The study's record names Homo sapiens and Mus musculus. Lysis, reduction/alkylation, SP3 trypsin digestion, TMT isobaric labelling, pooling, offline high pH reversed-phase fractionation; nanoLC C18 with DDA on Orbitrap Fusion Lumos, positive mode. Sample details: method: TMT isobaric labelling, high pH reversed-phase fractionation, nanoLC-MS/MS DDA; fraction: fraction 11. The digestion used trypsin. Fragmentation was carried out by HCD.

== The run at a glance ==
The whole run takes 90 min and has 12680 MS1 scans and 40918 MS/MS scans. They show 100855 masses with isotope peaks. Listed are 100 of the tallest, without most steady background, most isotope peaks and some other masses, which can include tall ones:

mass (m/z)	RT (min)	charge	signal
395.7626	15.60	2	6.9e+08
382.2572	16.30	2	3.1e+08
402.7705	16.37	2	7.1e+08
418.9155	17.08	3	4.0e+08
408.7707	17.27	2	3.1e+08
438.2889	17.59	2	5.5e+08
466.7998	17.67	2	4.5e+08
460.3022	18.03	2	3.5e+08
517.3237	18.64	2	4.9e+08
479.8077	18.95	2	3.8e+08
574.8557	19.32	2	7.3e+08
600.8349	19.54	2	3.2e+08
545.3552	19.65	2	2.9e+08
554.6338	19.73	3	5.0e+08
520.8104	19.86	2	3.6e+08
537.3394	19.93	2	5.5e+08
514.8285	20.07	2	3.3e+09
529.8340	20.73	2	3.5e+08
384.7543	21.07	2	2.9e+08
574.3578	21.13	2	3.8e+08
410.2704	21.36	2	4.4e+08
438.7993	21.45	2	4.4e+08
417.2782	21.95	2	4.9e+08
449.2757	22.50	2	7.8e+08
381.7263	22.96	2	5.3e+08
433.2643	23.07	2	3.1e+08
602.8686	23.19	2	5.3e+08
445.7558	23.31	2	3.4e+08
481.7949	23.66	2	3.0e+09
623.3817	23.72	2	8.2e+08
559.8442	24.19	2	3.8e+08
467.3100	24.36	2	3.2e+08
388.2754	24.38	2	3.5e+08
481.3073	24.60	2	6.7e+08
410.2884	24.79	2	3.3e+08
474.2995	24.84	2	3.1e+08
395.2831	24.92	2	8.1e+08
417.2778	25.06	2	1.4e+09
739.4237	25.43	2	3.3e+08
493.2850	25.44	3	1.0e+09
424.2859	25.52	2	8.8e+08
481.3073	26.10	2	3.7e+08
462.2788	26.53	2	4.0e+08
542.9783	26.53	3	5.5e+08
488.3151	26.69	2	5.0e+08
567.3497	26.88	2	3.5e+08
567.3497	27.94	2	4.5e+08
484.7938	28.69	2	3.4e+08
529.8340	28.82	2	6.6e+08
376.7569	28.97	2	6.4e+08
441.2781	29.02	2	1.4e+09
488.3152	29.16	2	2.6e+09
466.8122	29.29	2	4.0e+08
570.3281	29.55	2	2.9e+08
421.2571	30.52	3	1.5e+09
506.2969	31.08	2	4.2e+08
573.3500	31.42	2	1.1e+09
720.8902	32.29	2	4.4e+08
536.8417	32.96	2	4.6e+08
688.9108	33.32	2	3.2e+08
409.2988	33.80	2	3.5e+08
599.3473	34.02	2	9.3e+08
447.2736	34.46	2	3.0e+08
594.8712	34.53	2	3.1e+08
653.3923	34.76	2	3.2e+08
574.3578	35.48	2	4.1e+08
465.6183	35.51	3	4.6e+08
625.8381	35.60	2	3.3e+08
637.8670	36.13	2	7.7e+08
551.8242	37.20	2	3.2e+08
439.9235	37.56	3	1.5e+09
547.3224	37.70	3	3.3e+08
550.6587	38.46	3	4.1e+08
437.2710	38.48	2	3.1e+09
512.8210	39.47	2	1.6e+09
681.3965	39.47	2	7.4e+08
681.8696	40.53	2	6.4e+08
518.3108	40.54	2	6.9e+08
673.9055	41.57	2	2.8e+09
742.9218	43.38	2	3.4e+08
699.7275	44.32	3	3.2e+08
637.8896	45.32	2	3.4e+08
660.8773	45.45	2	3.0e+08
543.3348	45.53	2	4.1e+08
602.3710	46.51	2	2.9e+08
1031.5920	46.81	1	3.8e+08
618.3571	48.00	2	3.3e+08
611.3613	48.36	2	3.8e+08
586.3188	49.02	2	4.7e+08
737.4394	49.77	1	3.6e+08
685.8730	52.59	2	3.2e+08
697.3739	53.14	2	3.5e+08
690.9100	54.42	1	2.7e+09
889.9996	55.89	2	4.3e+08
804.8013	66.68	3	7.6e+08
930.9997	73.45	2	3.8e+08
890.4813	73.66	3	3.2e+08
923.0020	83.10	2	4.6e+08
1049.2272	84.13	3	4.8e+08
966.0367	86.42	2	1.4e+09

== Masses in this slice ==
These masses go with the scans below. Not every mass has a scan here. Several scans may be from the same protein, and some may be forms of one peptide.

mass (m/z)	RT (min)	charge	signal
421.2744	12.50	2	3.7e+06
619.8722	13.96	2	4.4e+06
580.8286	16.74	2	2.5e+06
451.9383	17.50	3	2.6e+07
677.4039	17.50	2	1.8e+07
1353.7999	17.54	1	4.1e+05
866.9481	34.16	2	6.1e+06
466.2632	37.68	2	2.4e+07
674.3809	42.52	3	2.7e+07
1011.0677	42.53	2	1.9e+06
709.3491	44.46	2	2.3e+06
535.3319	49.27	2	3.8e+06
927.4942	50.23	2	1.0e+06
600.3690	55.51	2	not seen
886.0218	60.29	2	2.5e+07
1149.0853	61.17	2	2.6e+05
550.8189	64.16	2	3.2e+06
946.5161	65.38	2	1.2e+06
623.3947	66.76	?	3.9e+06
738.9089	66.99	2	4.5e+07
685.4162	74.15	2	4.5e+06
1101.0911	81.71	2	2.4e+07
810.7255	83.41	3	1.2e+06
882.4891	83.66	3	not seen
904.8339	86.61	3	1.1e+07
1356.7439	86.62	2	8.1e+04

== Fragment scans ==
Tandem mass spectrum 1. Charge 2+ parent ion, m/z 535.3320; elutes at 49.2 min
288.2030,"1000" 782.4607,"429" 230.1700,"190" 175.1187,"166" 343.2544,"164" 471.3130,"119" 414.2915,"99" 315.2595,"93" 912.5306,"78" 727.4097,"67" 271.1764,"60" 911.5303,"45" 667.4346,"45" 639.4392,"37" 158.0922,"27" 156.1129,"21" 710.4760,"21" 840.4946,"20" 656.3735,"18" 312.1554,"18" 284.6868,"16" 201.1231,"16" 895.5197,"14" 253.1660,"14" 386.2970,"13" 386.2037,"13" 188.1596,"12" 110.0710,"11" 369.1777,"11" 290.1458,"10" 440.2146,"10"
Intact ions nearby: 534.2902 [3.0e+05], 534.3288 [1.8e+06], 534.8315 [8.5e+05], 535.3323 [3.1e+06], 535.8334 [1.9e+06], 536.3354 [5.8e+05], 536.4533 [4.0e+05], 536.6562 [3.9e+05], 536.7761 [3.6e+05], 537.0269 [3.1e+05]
Marked peaks:
mz,ion
175.1187,y1+
288.2030,y2+
656.3735,y6+
727.4097,y7+
343.2544,b1+
414.2915,b2+
471.3130,b3+
667.4346,b5+
782.4607,b6+
158.0922,y1-NH3+
271.1764,y2-NH3+
386.2037,y3-NH3+
315.2595,a1+
386.2970,a2+
639.4392,a5+
312.1554,internal PVD
369.1777,internal GPVD
230.1700,intact tag
Match: (tmt)-IAGPVDIR [99%]
Source protein: RNA-binding protein 12B-A (Rbm12b1, Q80YR9) (or a close relative)

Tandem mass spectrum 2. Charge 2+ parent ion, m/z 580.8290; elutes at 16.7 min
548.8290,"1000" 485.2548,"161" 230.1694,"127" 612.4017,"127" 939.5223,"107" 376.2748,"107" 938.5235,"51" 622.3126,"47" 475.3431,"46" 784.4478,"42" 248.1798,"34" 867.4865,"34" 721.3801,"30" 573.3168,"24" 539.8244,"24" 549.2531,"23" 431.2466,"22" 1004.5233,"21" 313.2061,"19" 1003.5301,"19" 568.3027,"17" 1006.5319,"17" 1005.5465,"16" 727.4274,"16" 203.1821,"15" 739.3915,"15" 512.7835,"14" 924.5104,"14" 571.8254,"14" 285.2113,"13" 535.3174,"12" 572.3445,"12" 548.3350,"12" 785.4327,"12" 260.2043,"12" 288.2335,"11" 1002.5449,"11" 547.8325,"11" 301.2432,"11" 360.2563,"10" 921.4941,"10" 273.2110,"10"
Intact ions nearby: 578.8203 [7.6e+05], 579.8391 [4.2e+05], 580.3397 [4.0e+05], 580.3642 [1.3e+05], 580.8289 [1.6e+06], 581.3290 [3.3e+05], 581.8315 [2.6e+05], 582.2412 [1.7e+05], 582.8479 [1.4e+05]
Marked peaks: no ion series assigned
Match: unassigned

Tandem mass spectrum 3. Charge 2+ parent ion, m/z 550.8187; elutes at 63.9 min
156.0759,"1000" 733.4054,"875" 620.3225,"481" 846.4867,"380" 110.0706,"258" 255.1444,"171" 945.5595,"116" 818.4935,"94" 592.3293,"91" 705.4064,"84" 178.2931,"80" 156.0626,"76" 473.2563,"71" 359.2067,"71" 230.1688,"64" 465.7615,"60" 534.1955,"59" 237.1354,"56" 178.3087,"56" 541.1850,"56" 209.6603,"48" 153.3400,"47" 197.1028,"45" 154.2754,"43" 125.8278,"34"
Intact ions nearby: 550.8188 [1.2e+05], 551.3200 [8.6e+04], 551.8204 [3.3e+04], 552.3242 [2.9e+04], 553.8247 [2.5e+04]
Marked peaks:
mz,ion
156.0759,y1+
255.1444,y2+
359.2067,b1+
473.2563,b3+
620.3225,b4+
733.4054,b5+
846.4867,b6+
945.5595,b7+
237.1354,y2-H2O+
592.3293,a4+
705.4064,a5+
818.4935,a6+
110.0706,imm(H)
230.1688,intact tag
Match: (tmt)-EGGFLLVH [99%]
Source protein: Fatty acid synthase (Fasn, P19096)

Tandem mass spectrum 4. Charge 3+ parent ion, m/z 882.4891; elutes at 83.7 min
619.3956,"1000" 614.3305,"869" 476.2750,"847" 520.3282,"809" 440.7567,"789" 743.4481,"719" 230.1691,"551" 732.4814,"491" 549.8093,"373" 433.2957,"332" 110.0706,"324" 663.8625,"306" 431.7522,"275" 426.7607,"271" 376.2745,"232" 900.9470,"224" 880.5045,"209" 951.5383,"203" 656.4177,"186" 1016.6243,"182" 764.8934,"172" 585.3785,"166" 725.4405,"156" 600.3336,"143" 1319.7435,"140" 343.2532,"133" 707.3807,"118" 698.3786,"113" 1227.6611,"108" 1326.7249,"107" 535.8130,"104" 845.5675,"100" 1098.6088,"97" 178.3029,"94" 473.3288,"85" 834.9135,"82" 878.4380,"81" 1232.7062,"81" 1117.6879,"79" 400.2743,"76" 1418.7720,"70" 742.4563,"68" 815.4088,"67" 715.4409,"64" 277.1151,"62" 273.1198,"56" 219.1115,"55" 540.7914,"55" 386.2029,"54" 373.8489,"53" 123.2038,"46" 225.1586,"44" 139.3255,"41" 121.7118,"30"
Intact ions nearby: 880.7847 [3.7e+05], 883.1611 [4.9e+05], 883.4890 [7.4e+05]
Marked peaks:
mz,ion
376.2745,y1+
433.2957,y2+
520.3282,y3+
619.3956,y4+
732.4814,y5+
845.5675,y6+
1016.6243,y8+
1117.6879,y9+
1232.7062,y10+
1319.7435,y11+
343.2532,b1+
585.3785,b3+
656.4177,b4+
743.4481,b5+
880.5045,b6+
440.7567,b6++
951.5383,b7+
476.2750,b7++
1098.6088,b8+
549.8093,b8++
1227.6611,b9+
614.3305,b9++
1326.7249,b10+
663.8625,b10++
707.3807,b11++
764.8934,b12++
815.4088,b13++
900.9470,b15++
725.4405,b5-H2O+
431.7522,b6-H2O++
698.3786,b11-H2O++
834.9135,b14-H2O++
219.1115,internal AF
273.1198,internal TGN
277.1151,internal FE
386.2029,internal TGNL
110.0706,imm(H)
230.1691,intact tag
Match: (tmt)-LLEASHAFEVSDTGNLIVSGK(tmt) [99%]
Source protein: Fatty acid synthase (Fasn, P19096)

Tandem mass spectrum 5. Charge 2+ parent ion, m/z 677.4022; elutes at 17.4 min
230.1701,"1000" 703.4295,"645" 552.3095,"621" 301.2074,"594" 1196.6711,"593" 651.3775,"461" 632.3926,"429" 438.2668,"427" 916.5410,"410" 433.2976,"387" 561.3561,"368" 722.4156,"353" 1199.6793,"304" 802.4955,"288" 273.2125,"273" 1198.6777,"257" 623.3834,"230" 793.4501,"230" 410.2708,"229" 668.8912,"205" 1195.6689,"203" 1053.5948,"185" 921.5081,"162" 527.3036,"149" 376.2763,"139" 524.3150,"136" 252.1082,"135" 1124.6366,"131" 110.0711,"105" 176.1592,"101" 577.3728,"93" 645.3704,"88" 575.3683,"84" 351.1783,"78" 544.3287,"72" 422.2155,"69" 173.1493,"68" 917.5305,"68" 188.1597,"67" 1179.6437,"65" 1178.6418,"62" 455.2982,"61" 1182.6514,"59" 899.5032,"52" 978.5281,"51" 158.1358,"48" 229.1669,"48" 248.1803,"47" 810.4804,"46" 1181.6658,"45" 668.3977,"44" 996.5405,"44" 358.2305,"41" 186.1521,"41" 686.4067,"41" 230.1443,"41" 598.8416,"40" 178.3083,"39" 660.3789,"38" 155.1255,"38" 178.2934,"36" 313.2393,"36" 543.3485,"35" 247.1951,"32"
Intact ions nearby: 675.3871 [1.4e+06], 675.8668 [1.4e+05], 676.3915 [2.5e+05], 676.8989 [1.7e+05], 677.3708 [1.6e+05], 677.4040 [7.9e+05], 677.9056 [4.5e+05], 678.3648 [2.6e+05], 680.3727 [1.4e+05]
Marked peaks:
mz,ion
376.2763,y1+
433.2976,y2+
561.3561,y3+
632.3926,y4+
703.4295,y5+
802.4955,y6+
916.5410,y7+
1053.5948,y8+
527.3036,y8++
301.2074,b1+
438.2668,b2+
552.3095,b3+
651.3775,b4+
722.4156,b5+
793.4501,b6+
921.5081,b7+
978.5281,b8+
543.3485,y3-H2O+
544.3287,y3-NH3+
686.4067,y5-NH3+
273.2125,a1+
410.2708,a2+
524.3150,a3+
623.3834,a4+
668.3977,p-H2O++
668.8912,p-NH3++
252.1082,internal HN
351.1783,internal HNV
422.2155,internal HNVA
110.0711,imm(H)
230.1701,intact tag
Match: (tmt)-AHNVAAQGK(tmt) [99%]
Source protein: Rab GDP dissociation inhibitor beta (Gdi2, Q61598) (or a close relative)

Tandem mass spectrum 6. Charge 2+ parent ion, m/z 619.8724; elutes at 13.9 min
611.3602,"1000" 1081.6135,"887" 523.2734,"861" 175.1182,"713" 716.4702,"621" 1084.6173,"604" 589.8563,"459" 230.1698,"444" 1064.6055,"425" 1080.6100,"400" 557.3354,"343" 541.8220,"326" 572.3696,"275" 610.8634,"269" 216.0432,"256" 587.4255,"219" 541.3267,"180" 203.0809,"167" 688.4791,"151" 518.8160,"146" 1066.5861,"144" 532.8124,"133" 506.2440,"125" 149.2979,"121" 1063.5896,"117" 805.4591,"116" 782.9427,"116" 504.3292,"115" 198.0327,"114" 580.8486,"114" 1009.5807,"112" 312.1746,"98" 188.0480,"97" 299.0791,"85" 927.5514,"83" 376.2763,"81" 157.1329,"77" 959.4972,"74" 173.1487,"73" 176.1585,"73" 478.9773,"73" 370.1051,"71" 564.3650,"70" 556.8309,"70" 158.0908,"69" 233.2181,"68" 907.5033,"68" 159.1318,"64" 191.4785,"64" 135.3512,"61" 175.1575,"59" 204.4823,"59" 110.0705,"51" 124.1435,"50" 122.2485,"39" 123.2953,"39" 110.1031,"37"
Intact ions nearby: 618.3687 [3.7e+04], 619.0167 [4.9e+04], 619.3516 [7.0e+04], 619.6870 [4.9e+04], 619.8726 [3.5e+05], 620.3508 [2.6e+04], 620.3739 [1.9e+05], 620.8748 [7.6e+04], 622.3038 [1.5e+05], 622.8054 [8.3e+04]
Marked peaks:
mz,ion
175.1182,y1+
312.1746,y2+
523.2734,y5+
587.4255,b1+
716.4702,b2+
927.5514,b5+
1064.6055,b6+
532.8124,b6++
158.0908,y1-NH3+
506.2440,y5-NH3+
688.4791,a2+
610.8634,p-H2O++
611.3602,p-NH3++
110.0705,imm(H)
230.1698,intact tag
Match: (tmt)-K(tmt)EPGGHR [60%]; or something else [40%]
Source protein: Fatty acid synthase (Fasn, P19096), if the peptide is right

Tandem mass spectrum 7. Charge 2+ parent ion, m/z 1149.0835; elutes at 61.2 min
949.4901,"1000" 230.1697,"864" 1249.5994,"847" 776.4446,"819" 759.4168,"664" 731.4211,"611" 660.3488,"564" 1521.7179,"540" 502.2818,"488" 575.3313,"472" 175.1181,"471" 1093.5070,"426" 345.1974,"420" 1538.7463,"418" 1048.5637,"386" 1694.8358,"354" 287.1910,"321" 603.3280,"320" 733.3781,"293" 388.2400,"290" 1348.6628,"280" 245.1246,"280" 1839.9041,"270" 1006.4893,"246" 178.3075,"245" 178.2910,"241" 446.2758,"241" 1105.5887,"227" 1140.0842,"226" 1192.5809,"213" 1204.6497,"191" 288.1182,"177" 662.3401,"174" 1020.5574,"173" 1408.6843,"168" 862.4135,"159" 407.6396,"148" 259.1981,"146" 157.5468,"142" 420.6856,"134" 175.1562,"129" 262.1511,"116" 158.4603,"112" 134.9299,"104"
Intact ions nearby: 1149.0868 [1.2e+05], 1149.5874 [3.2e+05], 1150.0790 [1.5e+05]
Marked peaks:
mz,ion
175.1181,y1+
262.1511,y2+
446.2758,y4+
662.3401,y6+
733.3781,y7+
862.4135,y8+
1006.4893,y10+
1093.5070,y11+
1192.5809,y12+
1249.5994,y13+
1348.6628,y14+
1538.7463,y15+
1694.8358,y17+
287.1910,b1+
388.2400,b2+
502.2818,b3+
603.3280,b4+
660.3488,b5+
759.4168,b6+
949.4901,b7+
1048.5637,b8+
1105.5887,b9+
1204.6497,b10+
245.1246,y2-NH3+
1521.7179,y15-NH3+
259.1981,a1+
575.3313,a4+
731.4211,a6+
1140.0842,p-H2O++
288.1182,internal SEA
230.1697,intact tag
Match: (tmt)-GTNTGVW(kyn)VGVSGSEASEALSR [90%]
Source protein: Fatty acid synthase (Fasn, P19096)

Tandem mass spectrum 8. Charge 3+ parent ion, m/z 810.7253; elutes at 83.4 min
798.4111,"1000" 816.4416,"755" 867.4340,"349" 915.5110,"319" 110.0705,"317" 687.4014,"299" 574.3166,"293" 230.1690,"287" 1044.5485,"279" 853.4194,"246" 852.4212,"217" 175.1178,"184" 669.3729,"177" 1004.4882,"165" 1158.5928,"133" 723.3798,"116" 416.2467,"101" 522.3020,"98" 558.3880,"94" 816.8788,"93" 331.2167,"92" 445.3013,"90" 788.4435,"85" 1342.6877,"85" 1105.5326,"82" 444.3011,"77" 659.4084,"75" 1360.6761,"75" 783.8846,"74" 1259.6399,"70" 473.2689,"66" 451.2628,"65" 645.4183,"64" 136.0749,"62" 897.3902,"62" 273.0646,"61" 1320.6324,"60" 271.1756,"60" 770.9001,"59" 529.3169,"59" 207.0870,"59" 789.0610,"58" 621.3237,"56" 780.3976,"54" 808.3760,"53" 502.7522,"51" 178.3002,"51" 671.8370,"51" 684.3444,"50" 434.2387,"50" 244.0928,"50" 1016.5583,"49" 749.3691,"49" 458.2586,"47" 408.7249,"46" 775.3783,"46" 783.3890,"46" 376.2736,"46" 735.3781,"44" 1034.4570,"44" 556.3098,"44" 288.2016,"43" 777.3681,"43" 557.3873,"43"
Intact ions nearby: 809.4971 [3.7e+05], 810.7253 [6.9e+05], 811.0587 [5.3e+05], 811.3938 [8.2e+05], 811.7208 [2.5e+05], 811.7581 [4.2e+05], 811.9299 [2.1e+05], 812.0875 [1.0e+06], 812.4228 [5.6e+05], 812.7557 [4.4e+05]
Marked peaks: no ion series assigned
Match: no confident match

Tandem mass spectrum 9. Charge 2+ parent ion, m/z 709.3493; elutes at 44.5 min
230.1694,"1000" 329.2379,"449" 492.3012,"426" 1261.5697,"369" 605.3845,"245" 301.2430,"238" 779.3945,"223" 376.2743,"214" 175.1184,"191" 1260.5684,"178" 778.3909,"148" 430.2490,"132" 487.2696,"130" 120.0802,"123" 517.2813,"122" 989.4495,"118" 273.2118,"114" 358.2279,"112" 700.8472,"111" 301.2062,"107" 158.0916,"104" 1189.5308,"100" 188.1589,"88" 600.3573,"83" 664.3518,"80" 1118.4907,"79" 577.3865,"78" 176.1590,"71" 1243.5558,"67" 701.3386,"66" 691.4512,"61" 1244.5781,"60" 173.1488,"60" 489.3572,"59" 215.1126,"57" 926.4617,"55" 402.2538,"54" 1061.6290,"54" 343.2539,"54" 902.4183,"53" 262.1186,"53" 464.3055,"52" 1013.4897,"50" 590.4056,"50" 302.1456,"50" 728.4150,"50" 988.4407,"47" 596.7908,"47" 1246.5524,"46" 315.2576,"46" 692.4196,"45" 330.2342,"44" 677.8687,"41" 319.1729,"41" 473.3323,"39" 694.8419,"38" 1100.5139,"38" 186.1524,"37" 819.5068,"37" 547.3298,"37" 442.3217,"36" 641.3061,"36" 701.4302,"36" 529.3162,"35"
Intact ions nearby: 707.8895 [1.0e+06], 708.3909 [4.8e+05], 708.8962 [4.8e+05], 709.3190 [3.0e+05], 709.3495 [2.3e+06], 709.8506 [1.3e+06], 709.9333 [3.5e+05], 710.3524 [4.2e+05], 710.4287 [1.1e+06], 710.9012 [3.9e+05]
Marked peaks:
mz,ion
175.1184,y1+
319.1729,y3+
988.4407,y9+
301.2062,b1+
430.2490,b2+
517.2813,b3+
664.3518,b4+
778.3909,b5+
158.0916,y1-NH3+
215.1126,y2-NH3+
302.1456,y3-NH3+
273.2118,a1+
402.2538,a2+
120.0802,imm(F)
230.1694,intact tag
Match: (tmt)-AESFNFSSSGR [99%]
Source protein: tRNA pseudouridine synthase Pus10 (Pus10, Q9D3U0)

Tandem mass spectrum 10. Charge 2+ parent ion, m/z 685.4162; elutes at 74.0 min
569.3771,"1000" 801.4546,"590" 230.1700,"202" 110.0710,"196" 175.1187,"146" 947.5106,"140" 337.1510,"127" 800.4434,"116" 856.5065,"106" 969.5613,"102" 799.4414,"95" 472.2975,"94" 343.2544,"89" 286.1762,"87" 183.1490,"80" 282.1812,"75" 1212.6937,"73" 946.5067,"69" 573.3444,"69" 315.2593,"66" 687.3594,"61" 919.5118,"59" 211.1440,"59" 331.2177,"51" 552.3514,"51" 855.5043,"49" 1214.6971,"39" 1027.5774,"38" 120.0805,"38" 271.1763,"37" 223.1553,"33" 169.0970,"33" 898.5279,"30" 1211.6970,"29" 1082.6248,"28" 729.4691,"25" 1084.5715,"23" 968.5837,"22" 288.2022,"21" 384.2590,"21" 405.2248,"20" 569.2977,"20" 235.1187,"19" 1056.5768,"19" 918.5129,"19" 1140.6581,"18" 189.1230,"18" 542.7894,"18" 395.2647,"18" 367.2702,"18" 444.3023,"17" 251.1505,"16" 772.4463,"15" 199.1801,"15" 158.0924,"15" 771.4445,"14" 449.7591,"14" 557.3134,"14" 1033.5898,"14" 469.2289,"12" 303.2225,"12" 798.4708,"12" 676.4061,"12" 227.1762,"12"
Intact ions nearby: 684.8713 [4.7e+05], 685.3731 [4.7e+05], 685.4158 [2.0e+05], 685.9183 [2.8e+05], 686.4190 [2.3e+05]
Marked peaks:
mz,ion
175.1187,y1+
288.2022,y2+
569.3771,y5+
898.5279,y8+
1027.5774,y9+
343.2544,b1+
472.2975,b2+
573.3444,b3+
801.4546,b5+
1082.6248,b8+
158.0924,y1-NH3+
271.1763,y2-NH3+
384.2590,y3-NH3+
552.3514,y5-NH3+
315.2593,a1+
444.3023,a2+
676.4061,p-H2O++
169.0970,internal PA
199.1801,internal LI-CO
227.1762,internal LI
282.1812,internal PAL
395.2647,internal PALI
230.1700,intact tag
Match: (tmt)-IETLDPALIR [99%]
Source protein: 26S proteasome regulatory subunit 4 (Psmc1, P62192)

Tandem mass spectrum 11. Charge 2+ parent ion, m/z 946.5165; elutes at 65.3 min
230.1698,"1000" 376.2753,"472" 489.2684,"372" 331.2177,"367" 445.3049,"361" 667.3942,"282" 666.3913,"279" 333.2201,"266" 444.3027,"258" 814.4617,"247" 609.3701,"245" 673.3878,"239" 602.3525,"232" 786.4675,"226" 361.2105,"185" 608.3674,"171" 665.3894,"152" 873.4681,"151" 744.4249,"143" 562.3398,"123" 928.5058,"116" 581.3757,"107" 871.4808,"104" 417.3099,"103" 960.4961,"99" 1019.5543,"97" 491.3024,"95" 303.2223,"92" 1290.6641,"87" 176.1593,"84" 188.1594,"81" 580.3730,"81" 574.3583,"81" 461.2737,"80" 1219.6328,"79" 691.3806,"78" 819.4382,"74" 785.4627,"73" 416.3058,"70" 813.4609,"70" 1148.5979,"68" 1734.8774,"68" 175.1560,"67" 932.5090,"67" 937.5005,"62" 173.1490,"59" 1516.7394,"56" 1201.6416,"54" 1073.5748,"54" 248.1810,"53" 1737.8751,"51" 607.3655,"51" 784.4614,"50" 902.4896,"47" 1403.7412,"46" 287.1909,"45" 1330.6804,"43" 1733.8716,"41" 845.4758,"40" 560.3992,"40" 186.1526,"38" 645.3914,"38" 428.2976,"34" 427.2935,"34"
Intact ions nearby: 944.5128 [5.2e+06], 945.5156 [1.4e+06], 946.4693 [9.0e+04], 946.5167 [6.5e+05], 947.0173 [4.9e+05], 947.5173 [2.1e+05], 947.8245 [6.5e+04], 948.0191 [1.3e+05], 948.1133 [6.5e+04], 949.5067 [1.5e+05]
Marked peaks:
mz,ion
376.2753,y1+
491.3024,y2+
562.3398,y3+
691.3806,y4+
819.4382,y5+
1019.5543,y7+
1148.5979,y8+
1219.6328,y9+
1290.6641,y10+
1403.7412,y11+
361.2105,b1+
489.2684,b2+
602.3525,b3+
673.3878,b4+
744.4249,b5+
873.4681,b6+
960.4961,b7+
1073.5748,b8+
1201.6416,b9+
1330.6804,b10+
1516.7394,b12+
461.2737,a2+
574.3583,a3+
645.3914,a4+
845.4758,a6+
932.5090,a7+
937.5005,p-H2O++
230.1698,intact tag
Match: (tmt)-MQLAAESLQEADK(tmt) [99%]
Source protein: Conserved oligomeric Golgi complex subunit 7 (Cog7, Q3UM29)

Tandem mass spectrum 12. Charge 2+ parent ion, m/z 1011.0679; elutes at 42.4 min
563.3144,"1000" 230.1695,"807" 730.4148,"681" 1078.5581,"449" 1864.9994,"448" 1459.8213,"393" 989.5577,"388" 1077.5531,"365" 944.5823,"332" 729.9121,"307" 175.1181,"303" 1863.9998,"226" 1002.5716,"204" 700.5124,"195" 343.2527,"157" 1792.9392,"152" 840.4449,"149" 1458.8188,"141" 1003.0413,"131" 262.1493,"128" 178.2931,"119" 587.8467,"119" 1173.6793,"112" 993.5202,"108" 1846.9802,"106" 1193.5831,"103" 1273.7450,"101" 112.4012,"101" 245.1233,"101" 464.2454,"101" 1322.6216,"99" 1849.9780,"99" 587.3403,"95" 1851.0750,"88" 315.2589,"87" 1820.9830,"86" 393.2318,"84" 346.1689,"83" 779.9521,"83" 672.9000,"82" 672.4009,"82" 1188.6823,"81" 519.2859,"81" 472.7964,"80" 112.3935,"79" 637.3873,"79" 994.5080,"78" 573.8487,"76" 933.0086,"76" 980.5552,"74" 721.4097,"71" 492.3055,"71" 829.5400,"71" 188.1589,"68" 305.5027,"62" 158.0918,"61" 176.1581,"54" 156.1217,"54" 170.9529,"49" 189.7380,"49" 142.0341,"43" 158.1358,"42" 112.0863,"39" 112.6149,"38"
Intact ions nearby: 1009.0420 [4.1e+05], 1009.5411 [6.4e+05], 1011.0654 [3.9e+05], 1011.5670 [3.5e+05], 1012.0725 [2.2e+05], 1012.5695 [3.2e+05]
Marked peaks:
mz,ion
175.1181,y1+
262.1493,y2+
464.2454,y4+
563.3144,y5+
1077.5531,y10+
343.2527,b1+
700.5124,b2+
829.5400,b3+
944.5823,b4+
1173.6793,b6+
672.4009,b8++
1458.8188,b9+
729.9121,b9++
158.0918,y1-NH3+
245.1233,y2-NH3+
346.1689,y3-NH3+
721.4097,b9-NH3++
315.2589,a1+
112.0863,imm(R-NH3)
230.1695,intact tag
672.9000,b8++ iso1
1078.5581,y10+ iso1
Match: (tmt)-LK(tmt)EDTQVADVTTSR [99%]
Source protein: Fatty acid synthase (Fasn, P19096)

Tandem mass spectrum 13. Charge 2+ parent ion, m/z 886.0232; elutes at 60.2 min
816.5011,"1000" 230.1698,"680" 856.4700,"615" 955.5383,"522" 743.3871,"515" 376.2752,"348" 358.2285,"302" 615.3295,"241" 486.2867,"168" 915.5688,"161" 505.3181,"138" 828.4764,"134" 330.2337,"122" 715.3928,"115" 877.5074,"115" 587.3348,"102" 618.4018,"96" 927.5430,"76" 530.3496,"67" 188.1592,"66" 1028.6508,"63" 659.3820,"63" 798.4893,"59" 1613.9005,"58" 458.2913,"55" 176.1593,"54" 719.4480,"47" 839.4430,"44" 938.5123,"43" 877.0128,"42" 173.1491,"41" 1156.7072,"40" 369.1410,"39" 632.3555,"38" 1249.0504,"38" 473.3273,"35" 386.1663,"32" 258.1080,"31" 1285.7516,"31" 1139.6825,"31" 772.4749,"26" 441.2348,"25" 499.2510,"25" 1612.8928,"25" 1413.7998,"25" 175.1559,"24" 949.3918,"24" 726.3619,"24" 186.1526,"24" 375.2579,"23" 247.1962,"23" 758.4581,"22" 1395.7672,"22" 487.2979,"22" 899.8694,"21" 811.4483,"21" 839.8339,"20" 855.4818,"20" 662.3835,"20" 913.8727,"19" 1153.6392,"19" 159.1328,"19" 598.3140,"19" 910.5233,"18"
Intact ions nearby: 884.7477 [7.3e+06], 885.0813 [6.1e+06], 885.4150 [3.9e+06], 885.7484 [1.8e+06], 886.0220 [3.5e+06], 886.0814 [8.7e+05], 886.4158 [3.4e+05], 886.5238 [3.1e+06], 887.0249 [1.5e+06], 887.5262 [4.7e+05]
Marked peaks:
mz,ion
376.2752,y1+
505.3181,y2+
618.4018,y3+
719.4480,y4+
816.5011,y5+
915.5688,y6+
458.2913,y6++
1028.6508,y7+
1156.7072,y8+
1285.7516,y9+
1413.7998,y10+
358.2285,b1+
486.2867,b2+
615.3295,b3+
743.3871,b4+
856.4700,b5+
955.5383,b6+
1153.6392,b8+
1395.7672,b10+
798.4893,y5-H2O+
1139.6825,y8-NH3+
726.3619,b4-NH3+
839.4430,b5-NH3+
938.5123,b6-NH3+
330.2337,a1+
587.3348,a3+
715.3928,a4+
828.4764,a5+
927.5430,a6+
877.0128,p-H2O++
877.5074,p-NH3++
258.1080,internal QE
386.1663,internal QEQ
441.2348,internal PTLE
499.2510,internal QEQL
230.1698,intact tag
Match: (tmt)-QQEQLVPTLEK(tmt) [99%]
Source protein: Fatty acid synthase (Fasn, P19096)

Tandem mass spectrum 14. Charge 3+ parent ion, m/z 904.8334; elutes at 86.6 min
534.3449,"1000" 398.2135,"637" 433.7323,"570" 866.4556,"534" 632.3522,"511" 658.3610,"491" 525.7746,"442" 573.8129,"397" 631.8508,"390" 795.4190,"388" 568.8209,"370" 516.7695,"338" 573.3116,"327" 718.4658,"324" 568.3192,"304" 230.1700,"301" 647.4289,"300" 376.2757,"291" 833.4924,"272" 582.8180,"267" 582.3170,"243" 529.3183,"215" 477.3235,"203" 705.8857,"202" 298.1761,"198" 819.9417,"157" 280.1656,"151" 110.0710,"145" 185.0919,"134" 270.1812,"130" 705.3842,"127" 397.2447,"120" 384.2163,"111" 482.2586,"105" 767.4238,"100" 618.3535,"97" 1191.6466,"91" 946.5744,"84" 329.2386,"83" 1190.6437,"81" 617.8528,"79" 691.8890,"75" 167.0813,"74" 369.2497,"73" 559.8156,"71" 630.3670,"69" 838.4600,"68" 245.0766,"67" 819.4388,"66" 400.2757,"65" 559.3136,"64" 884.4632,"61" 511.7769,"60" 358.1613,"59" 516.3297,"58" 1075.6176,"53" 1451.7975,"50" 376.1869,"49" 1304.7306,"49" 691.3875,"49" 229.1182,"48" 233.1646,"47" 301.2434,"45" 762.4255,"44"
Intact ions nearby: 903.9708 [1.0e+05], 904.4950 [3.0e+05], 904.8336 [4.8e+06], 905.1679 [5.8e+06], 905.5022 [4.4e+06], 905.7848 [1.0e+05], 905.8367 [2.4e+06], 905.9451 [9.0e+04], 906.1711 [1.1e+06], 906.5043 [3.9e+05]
Marked peaks:
mz,ion
376.2757,y1+
477.3235,y2+
534.3449,y3+
647.4289,y4+
718.4658,y5+
833.4924,y6+
946.5744,y7+
1075.6176,y8+
1190.6437,y9+
329.2386,b1+
400.2757,b2+
529.3183,b3+
658.3610,b4+
795.4190,b5+
398.2135,b5++
866.4556,b6+
433.7323,b6++
482.2586,b7++
525.7746,b8++
582.3170,b9++
631.8508,b10++
705.3842,b11++
819.4388,b13++
516.3297,y3-H2O+
516.7695,b8-H2O++
573.3116,b9-H2O++
301.2434,a1+
630.3670,a4+
767.4238,a5+
838.4600,a6+
167.0813,internal PS-H2O
185.0919,internal PS
229.1182,internal ID
245.0766,internal DE
280.1656,internal PSI-H2O
298.1761,internal PSI
358.1613,internal IDE
376.1869,internal FID
397.2447,internal PSIV
110.0710,imm(H)
230.1700,intact tag
573.8129,b9-H2O++ iso1
582.8180,b9++ iso1
632.3522,b10++ iso1
705.8857,b11++ iso1
1191.6466,y9+ iso1
Match: (tmt)-VAEEHAPSIVFIDEIDAIGTK(tmt) [99%]
Source protein: 26S proteasome regulatory subunit 4 (Psmc1, P62192)

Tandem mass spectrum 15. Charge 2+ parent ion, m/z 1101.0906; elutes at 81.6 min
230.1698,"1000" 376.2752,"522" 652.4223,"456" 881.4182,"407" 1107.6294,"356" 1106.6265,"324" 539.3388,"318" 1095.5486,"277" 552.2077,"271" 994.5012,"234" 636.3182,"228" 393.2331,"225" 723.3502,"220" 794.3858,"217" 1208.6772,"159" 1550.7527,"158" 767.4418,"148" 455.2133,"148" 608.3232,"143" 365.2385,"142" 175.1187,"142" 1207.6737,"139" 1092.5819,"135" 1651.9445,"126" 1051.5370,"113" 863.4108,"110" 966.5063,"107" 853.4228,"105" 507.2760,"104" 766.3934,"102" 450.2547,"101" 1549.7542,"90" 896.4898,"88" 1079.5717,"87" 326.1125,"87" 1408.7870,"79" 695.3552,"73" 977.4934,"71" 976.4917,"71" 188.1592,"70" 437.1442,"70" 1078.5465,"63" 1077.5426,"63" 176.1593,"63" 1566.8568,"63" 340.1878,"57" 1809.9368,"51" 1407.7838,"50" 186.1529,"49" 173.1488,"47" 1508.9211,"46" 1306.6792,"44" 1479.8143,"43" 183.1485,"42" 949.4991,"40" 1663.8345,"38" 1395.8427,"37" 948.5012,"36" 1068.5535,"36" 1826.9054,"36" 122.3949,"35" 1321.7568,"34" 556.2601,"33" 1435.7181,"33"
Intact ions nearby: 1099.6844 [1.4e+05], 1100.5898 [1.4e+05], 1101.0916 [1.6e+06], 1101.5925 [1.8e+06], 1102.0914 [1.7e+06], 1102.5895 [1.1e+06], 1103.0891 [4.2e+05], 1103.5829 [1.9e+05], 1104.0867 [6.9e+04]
Marked peaks:
mz,ion
376.2752,y1+
539.3388,y2+
652.4223,y3+
767.4418,y4+
896.4898,y5+
1106.6265,y7+
1207.6737,y8+
1407.7838,y10+
393.2331,b1+
450.2547,b2+
507.2760,b3+
636.3182,b4+
723.3502,b5+
794.3858,b6+
881.4182,b7+
994.5012,b8+
1095.5486,b9+
1549.7542,b13+
863.4108,b7-H2O+
976.4917,b8-H2O+
1077.5426,b9-H2O+
365.2385,a1+
608.3232,a4+
695.3552,a5+
766.3934,a6+
853.4228,a7+
966.5063,a8+
1092.5819,p-NH3++
340.1878,internal PLE
455.2133,internal PLED
230.1698,intact tag
977.4934,b8-H2O+ iso1
1078.5465,b9-H2O+ iso1
1107.6294,y7+ iso1
1208.6772,y8+ iso1
1408.7870,y10+ iso1
1550.7527,b13+ iso1
Match: (tmt)-YGGESASITPLEDLYK(tmt) [99%]
Source protein: Rab GDP dissociation inhibitor beta (Gdi2, Q61598)

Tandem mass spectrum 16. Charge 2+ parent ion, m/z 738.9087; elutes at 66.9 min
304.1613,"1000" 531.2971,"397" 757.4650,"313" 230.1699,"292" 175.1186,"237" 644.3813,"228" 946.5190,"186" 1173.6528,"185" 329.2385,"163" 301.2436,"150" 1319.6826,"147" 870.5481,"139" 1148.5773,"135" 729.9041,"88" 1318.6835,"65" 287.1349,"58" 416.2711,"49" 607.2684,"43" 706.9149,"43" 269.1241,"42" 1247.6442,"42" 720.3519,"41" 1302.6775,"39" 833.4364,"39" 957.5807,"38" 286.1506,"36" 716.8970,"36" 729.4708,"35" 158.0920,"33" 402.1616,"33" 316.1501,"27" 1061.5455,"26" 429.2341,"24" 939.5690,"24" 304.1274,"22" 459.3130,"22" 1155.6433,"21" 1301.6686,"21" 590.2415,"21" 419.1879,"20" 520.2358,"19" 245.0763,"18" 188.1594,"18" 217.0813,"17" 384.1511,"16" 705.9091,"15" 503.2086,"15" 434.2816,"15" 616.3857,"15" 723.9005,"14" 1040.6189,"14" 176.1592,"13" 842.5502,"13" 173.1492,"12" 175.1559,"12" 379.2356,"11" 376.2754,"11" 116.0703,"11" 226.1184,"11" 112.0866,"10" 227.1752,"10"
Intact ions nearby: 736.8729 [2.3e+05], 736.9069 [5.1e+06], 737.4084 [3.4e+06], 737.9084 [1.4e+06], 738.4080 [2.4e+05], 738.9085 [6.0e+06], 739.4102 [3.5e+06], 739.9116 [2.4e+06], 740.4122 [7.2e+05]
Marked peaks:
mz,ion
175.1186,y1+
304.1613,y2+
419.1879,y3+
520.2358,y4+
607.2684,y5+
720.3519,y6+
833.4364,y7+
946.5190,y8+
1061.5455,y9+
1148.5773,y10+
329.2385,b1+
416.2711,b2+
531.2971,b3+
644.3813,b4+
757.4650,b5+
870.5481,b6+
957.5807,b7+
1173.6528,b9+
158.0920,y1-NH3+
286.1506,y2-H2O+
287.1349,y2-NH3+
402.1616,y3-NH3+
503.2086,y4-NH3+
590.2415,y5-NH3+
939.5690,b7-H2O+
1040.6189,b8-H2O+
1155.6433,b9-H2O+
301.2436,a1+
616.3857,a4+
729.4708,a5+
842.5502,a6+
729.9041,p-H2O++
217.0813,internal TD
227.1752,internal LL
245.0763,internal DE
316.1501,internal SDL
429.2341,internal SDLL
112.0866,imm(R-NH3)
230.1699,intact tag
Match: (tmt)-VSDLLLSTDER [99%]
Source protein: Fatty acid synthase (Fasn, P19096)

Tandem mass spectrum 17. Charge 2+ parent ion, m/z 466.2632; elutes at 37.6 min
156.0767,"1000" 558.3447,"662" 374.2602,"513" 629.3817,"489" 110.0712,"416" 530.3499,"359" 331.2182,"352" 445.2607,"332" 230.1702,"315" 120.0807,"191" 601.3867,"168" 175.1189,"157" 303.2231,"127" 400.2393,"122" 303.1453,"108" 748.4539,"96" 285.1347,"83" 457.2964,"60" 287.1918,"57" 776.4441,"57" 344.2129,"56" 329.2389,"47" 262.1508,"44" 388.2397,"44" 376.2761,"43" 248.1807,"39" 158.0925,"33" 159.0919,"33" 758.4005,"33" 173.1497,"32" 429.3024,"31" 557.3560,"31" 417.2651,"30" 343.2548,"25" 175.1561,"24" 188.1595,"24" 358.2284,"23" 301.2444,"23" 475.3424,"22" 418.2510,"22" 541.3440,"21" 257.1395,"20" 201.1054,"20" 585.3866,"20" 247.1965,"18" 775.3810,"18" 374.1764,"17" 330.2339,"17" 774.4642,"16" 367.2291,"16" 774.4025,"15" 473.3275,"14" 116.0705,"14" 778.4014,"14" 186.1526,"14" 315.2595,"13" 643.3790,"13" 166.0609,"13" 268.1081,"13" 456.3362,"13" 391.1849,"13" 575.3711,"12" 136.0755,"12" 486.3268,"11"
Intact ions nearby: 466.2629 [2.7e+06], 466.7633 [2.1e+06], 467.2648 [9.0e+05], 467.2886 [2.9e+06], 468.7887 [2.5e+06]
Marked peaks:
mz,ion
156.0767,y1+
303.1453,y2+
331.2182,b1+
388.2397,b2+
445.2607,b3+
558.3447,b4+
629.3817,b5+
776.4441,b6+
285.1347,y2-H2O+
303.2231,a1+
417.2651,a3+
530.3499,a4+
601.3867,a5+
748.4539,a6+
110.0712,imm(H)
120.0807,imm(F)
230.1702,intact tag
Match: (tmt)-TGGLAFH [95%]
Source protein: Fatty acid synthase (Fasn, P19096)

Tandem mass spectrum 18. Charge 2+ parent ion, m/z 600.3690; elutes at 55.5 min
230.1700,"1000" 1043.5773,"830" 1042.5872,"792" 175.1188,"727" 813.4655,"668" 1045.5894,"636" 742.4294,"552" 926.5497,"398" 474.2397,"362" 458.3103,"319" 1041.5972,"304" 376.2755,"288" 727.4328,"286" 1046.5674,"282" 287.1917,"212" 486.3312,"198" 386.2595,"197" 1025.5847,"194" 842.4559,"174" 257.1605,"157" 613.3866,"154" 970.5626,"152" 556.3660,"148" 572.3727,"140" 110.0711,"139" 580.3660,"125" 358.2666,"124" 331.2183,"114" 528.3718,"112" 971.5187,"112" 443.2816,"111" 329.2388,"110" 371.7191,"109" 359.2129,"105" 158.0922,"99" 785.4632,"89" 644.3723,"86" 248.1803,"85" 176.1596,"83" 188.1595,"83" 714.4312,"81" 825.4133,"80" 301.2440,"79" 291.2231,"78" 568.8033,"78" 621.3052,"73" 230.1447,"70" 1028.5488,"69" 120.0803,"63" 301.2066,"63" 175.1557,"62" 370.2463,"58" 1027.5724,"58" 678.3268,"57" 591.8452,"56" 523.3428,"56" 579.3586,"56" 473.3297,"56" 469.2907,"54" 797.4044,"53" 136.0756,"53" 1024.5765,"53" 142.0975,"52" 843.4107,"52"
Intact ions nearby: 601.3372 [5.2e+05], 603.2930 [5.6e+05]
Marked peaks:
mz,ion
175.1188,y1+
458.3103,y4+
644.3723,y6+
287.1917,b1+
386.2595,b2+
443.2816,b3+
556.3660,b4+
613.3866,b5+
742.4294,b6+
813.4655,b7+
926.5497,b8+
158.0922,y1-NH3+
257.1605,y2-NH3+
370.2463,y3-NH3+
358.2666,a2+
528.3718,a4+
714.4312,a6+
230.1700,intact tag
Match: (tmt)-GVGLGEALVR [99%]
Source protein: RNA-binding protein 12B-A (Rbm12b1, Q80YR9) (or a close relative)

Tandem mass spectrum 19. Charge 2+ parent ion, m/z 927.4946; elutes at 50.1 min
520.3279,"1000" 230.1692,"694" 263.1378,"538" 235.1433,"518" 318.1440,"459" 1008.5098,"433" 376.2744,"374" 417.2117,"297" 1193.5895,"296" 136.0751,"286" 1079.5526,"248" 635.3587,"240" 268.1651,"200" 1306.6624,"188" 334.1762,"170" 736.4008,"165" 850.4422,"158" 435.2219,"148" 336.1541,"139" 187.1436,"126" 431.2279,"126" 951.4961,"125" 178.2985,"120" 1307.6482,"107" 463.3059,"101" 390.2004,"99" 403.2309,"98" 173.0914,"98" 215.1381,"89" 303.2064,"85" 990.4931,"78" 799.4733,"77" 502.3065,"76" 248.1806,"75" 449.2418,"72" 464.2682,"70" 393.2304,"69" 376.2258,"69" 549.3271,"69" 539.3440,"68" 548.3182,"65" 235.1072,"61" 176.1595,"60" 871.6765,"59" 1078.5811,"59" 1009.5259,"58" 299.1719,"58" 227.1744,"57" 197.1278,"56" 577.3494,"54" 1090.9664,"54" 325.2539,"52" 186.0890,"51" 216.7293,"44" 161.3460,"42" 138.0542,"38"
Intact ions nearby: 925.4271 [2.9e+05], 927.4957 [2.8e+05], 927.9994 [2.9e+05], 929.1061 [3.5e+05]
Marked peaks:
mz,ion
376.2744,y1+
463.3059,y2+
520.3279,y3+
635.3587,y4+
736.4008,y5+
850.4422,y6+
951.4961,y7+
1008.5098,y8+
1079.5526,y9+
1193.5895,y10+
1306.6624,y11+
263.1378,b2+
334.1762,b3+
435.2219,b4+
990.4931,y8-H2O+
417.2117,b4-H2O+
235.1433,a2+
173.0914,internal AT
187.1436,internal TI-CO
197.1278,internal TI-H2O
215.1381,internal TI
227.1744,internal IL
235.1072,internal YA
299.1719,internal LNA
318.1440,internal YAT-H2O
336.1541,internal YAT
136.0751,imm(Y)
230.1692,intact tag
Match: VYATILNAGTNTDGSK(tmt) [99%]
Source protein: Fatty acid synthase (Fasn, P19096)

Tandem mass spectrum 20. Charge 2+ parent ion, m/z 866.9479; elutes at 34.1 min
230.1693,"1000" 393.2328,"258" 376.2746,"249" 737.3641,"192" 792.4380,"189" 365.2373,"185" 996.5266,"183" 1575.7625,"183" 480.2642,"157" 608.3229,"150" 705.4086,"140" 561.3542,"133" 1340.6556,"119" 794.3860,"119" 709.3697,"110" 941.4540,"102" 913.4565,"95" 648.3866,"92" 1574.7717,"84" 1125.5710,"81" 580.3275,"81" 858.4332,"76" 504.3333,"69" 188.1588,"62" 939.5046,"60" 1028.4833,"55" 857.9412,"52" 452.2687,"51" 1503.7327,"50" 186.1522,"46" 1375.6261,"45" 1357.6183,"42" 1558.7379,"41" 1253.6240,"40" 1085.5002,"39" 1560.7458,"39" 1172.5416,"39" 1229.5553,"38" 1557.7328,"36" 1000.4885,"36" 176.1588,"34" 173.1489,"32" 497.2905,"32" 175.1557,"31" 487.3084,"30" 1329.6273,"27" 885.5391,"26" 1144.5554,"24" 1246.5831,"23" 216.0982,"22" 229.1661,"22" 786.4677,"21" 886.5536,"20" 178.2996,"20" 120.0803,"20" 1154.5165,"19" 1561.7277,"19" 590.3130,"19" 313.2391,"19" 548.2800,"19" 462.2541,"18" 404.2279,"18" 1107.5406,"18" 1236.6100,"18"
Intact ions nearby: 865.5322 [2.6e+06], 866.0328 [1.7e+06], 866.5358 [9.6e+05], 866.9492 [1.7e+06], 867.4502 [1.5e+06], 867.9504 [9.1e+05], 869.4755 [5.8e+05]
Marked peaks:
mz,ion
376.2746,y1+
504.3333,y2+
561.3542,y3+
648.3866,y4+
705.4086,y5+
792.4380,y6+
939.5046,y7+
996.5266,y8+
1125.5710,y9+
1253.6240,y10+
1340.6556,y11+
393.2328,b1+
480.2642,b2+
608.3229,b3+
737.3641,b4+
794.3860,b5+
941.4540,b6+
1028.4833,b7+
1085.5002,b8+
1172.5416,b9+
1229.5553,b10+
1357.6183,b11+
487.3084,y2-NH3+
1236.6100,y10-NH3+
462.2541,b2-H2O+
590.3130,b3-H2O+
365.2373,a1+
452.2687,a2+
580.3275,a3+
709.3697,a4+
913.4565,a6+
1000.4885,a7+
1329.6273,a11+
857.9412,p-H2O++
858.4332,p-NH3++
216.0982,internal SQ
120.0803,imm(F)
230.1693,intact tag
Match: (tmt)-YSQEGFSGSGQK(tmt) [99%]
Source protein: RNA-binding protein 12B-A (Rbm12b1, Q80YR9) (or a close relative)

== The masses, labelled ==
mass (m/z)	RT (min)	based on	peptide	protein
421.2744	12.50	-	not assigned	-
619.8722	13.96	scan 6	(tmt)-K(tmt)EPGGHR (uncertain)	Fasn, if the peptide is right
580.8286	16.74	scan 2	not assigned	-
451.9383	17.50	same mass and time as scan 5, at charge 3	(tmt)-AHNVAAQGK(tmt)	Gdi2 (or a close relative)
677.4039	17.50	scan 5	(tmt)-AHNVAAQGK(tmt)	Gdi2 (or a close relative)
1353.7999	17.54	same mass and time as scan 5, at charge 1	(tmt)-AHNVAAQGK(tmt)	Gdi2 (or a close relative)
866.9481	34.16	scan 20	(tmt)-YSQEGFSGSGQK(tmt)	Rbm12b1 (or a close relative)
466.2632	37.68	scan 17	(tmt)-TGGLAFH	Fasn
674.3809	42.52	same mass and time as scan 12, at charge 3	(tmt)-LK(tmt)EDTQVADVTTSR	Fasn
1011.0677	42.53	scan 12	(tmt)-LK(tmt)EDTQVADVTTSR	Fasn
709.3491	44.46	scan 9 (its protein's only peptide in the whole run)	(tmt)-AESFNFSSSGR	Pus10 (rests on one peptide)
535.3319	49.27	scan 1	(tmt)-IAGPVDIR	Rbm12b1 (or a close relative)
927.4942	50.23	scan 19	VYATILNAGTNTDGSK(tmt)	Fasn
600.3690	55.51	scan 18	(tmt)-GVGLGEALVR	Rbm12b1 (or a close relative)
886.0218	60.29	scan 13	(tmt)-QQEQLVPTLEK(tmt)	Fasn
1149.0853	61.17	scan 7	(tmt)-GTNTGVW(kyn)VGVSGSEASEALSR	Fasn
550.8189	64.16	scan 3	(tmt)-EGGFLLVH	Fasn
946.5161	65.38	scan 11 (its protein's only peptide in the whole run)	(tmt)-MQLAAESLQEADK(tmt)	Cog7 (rests on one peptide)
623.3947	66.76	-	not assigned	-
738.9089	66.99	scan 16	(tmt)-VSDLLLSTDER	Fasn
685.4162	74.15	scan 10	(tmt)-IETLDPALIR	Psmc1
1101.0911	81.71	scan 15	(tmt)-YGGESASITPLEDLYK(tmt)	Gdi2
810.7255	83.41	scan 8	not assigned	-
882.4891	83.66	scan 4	(tmt)-LLEASHAFEVSDTGNLIVSGK(tmt)	Fasn
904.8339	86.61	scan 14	(tmt)-VAEEHAPSIVFIDEIDAIGTK(tmt)	Psmc1
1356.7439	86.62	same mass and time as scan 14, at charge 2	(tmt)-VAEEHAPSIVFIDEIDAIGTK(tmt)	Psmc1

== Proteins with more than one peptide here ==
- Scans 1, 18 and 20: 3 peptides of RNA-binding protein 12B-A (Rbm12b1, Q80YR9). These scans cover residues 13-20, 389-400 and 439-448 of its 836 residues. Each could also come from a close relative.
- Scans 3, 4, 7, 12, 13, 16, 17 and 19: 8 peptides of Fatty acid synthase (Fasn, P19096). These scans cover residues 102-122, 242-257, 534-544, 677-683, 937-957, 1070-1083, 1107-1117 and 1333-1340 of its 2504 residues. Scan 6 may belong here too.
- Scans 5 and 15: 2 peptides of Rab GDP dissociation inhibitor beta (Gdi2, Q61598). These scans cover residues 39-54 and 340-348 of its 445 residues. 1 of the peptides could also come from a close relative.
- Scans 10 and 14: 2 peptides of 26S proteasome regulatory subunit 4 (Psmc1, P62192). These scans cover residues 273-293 and 334-343 of its 440 residues.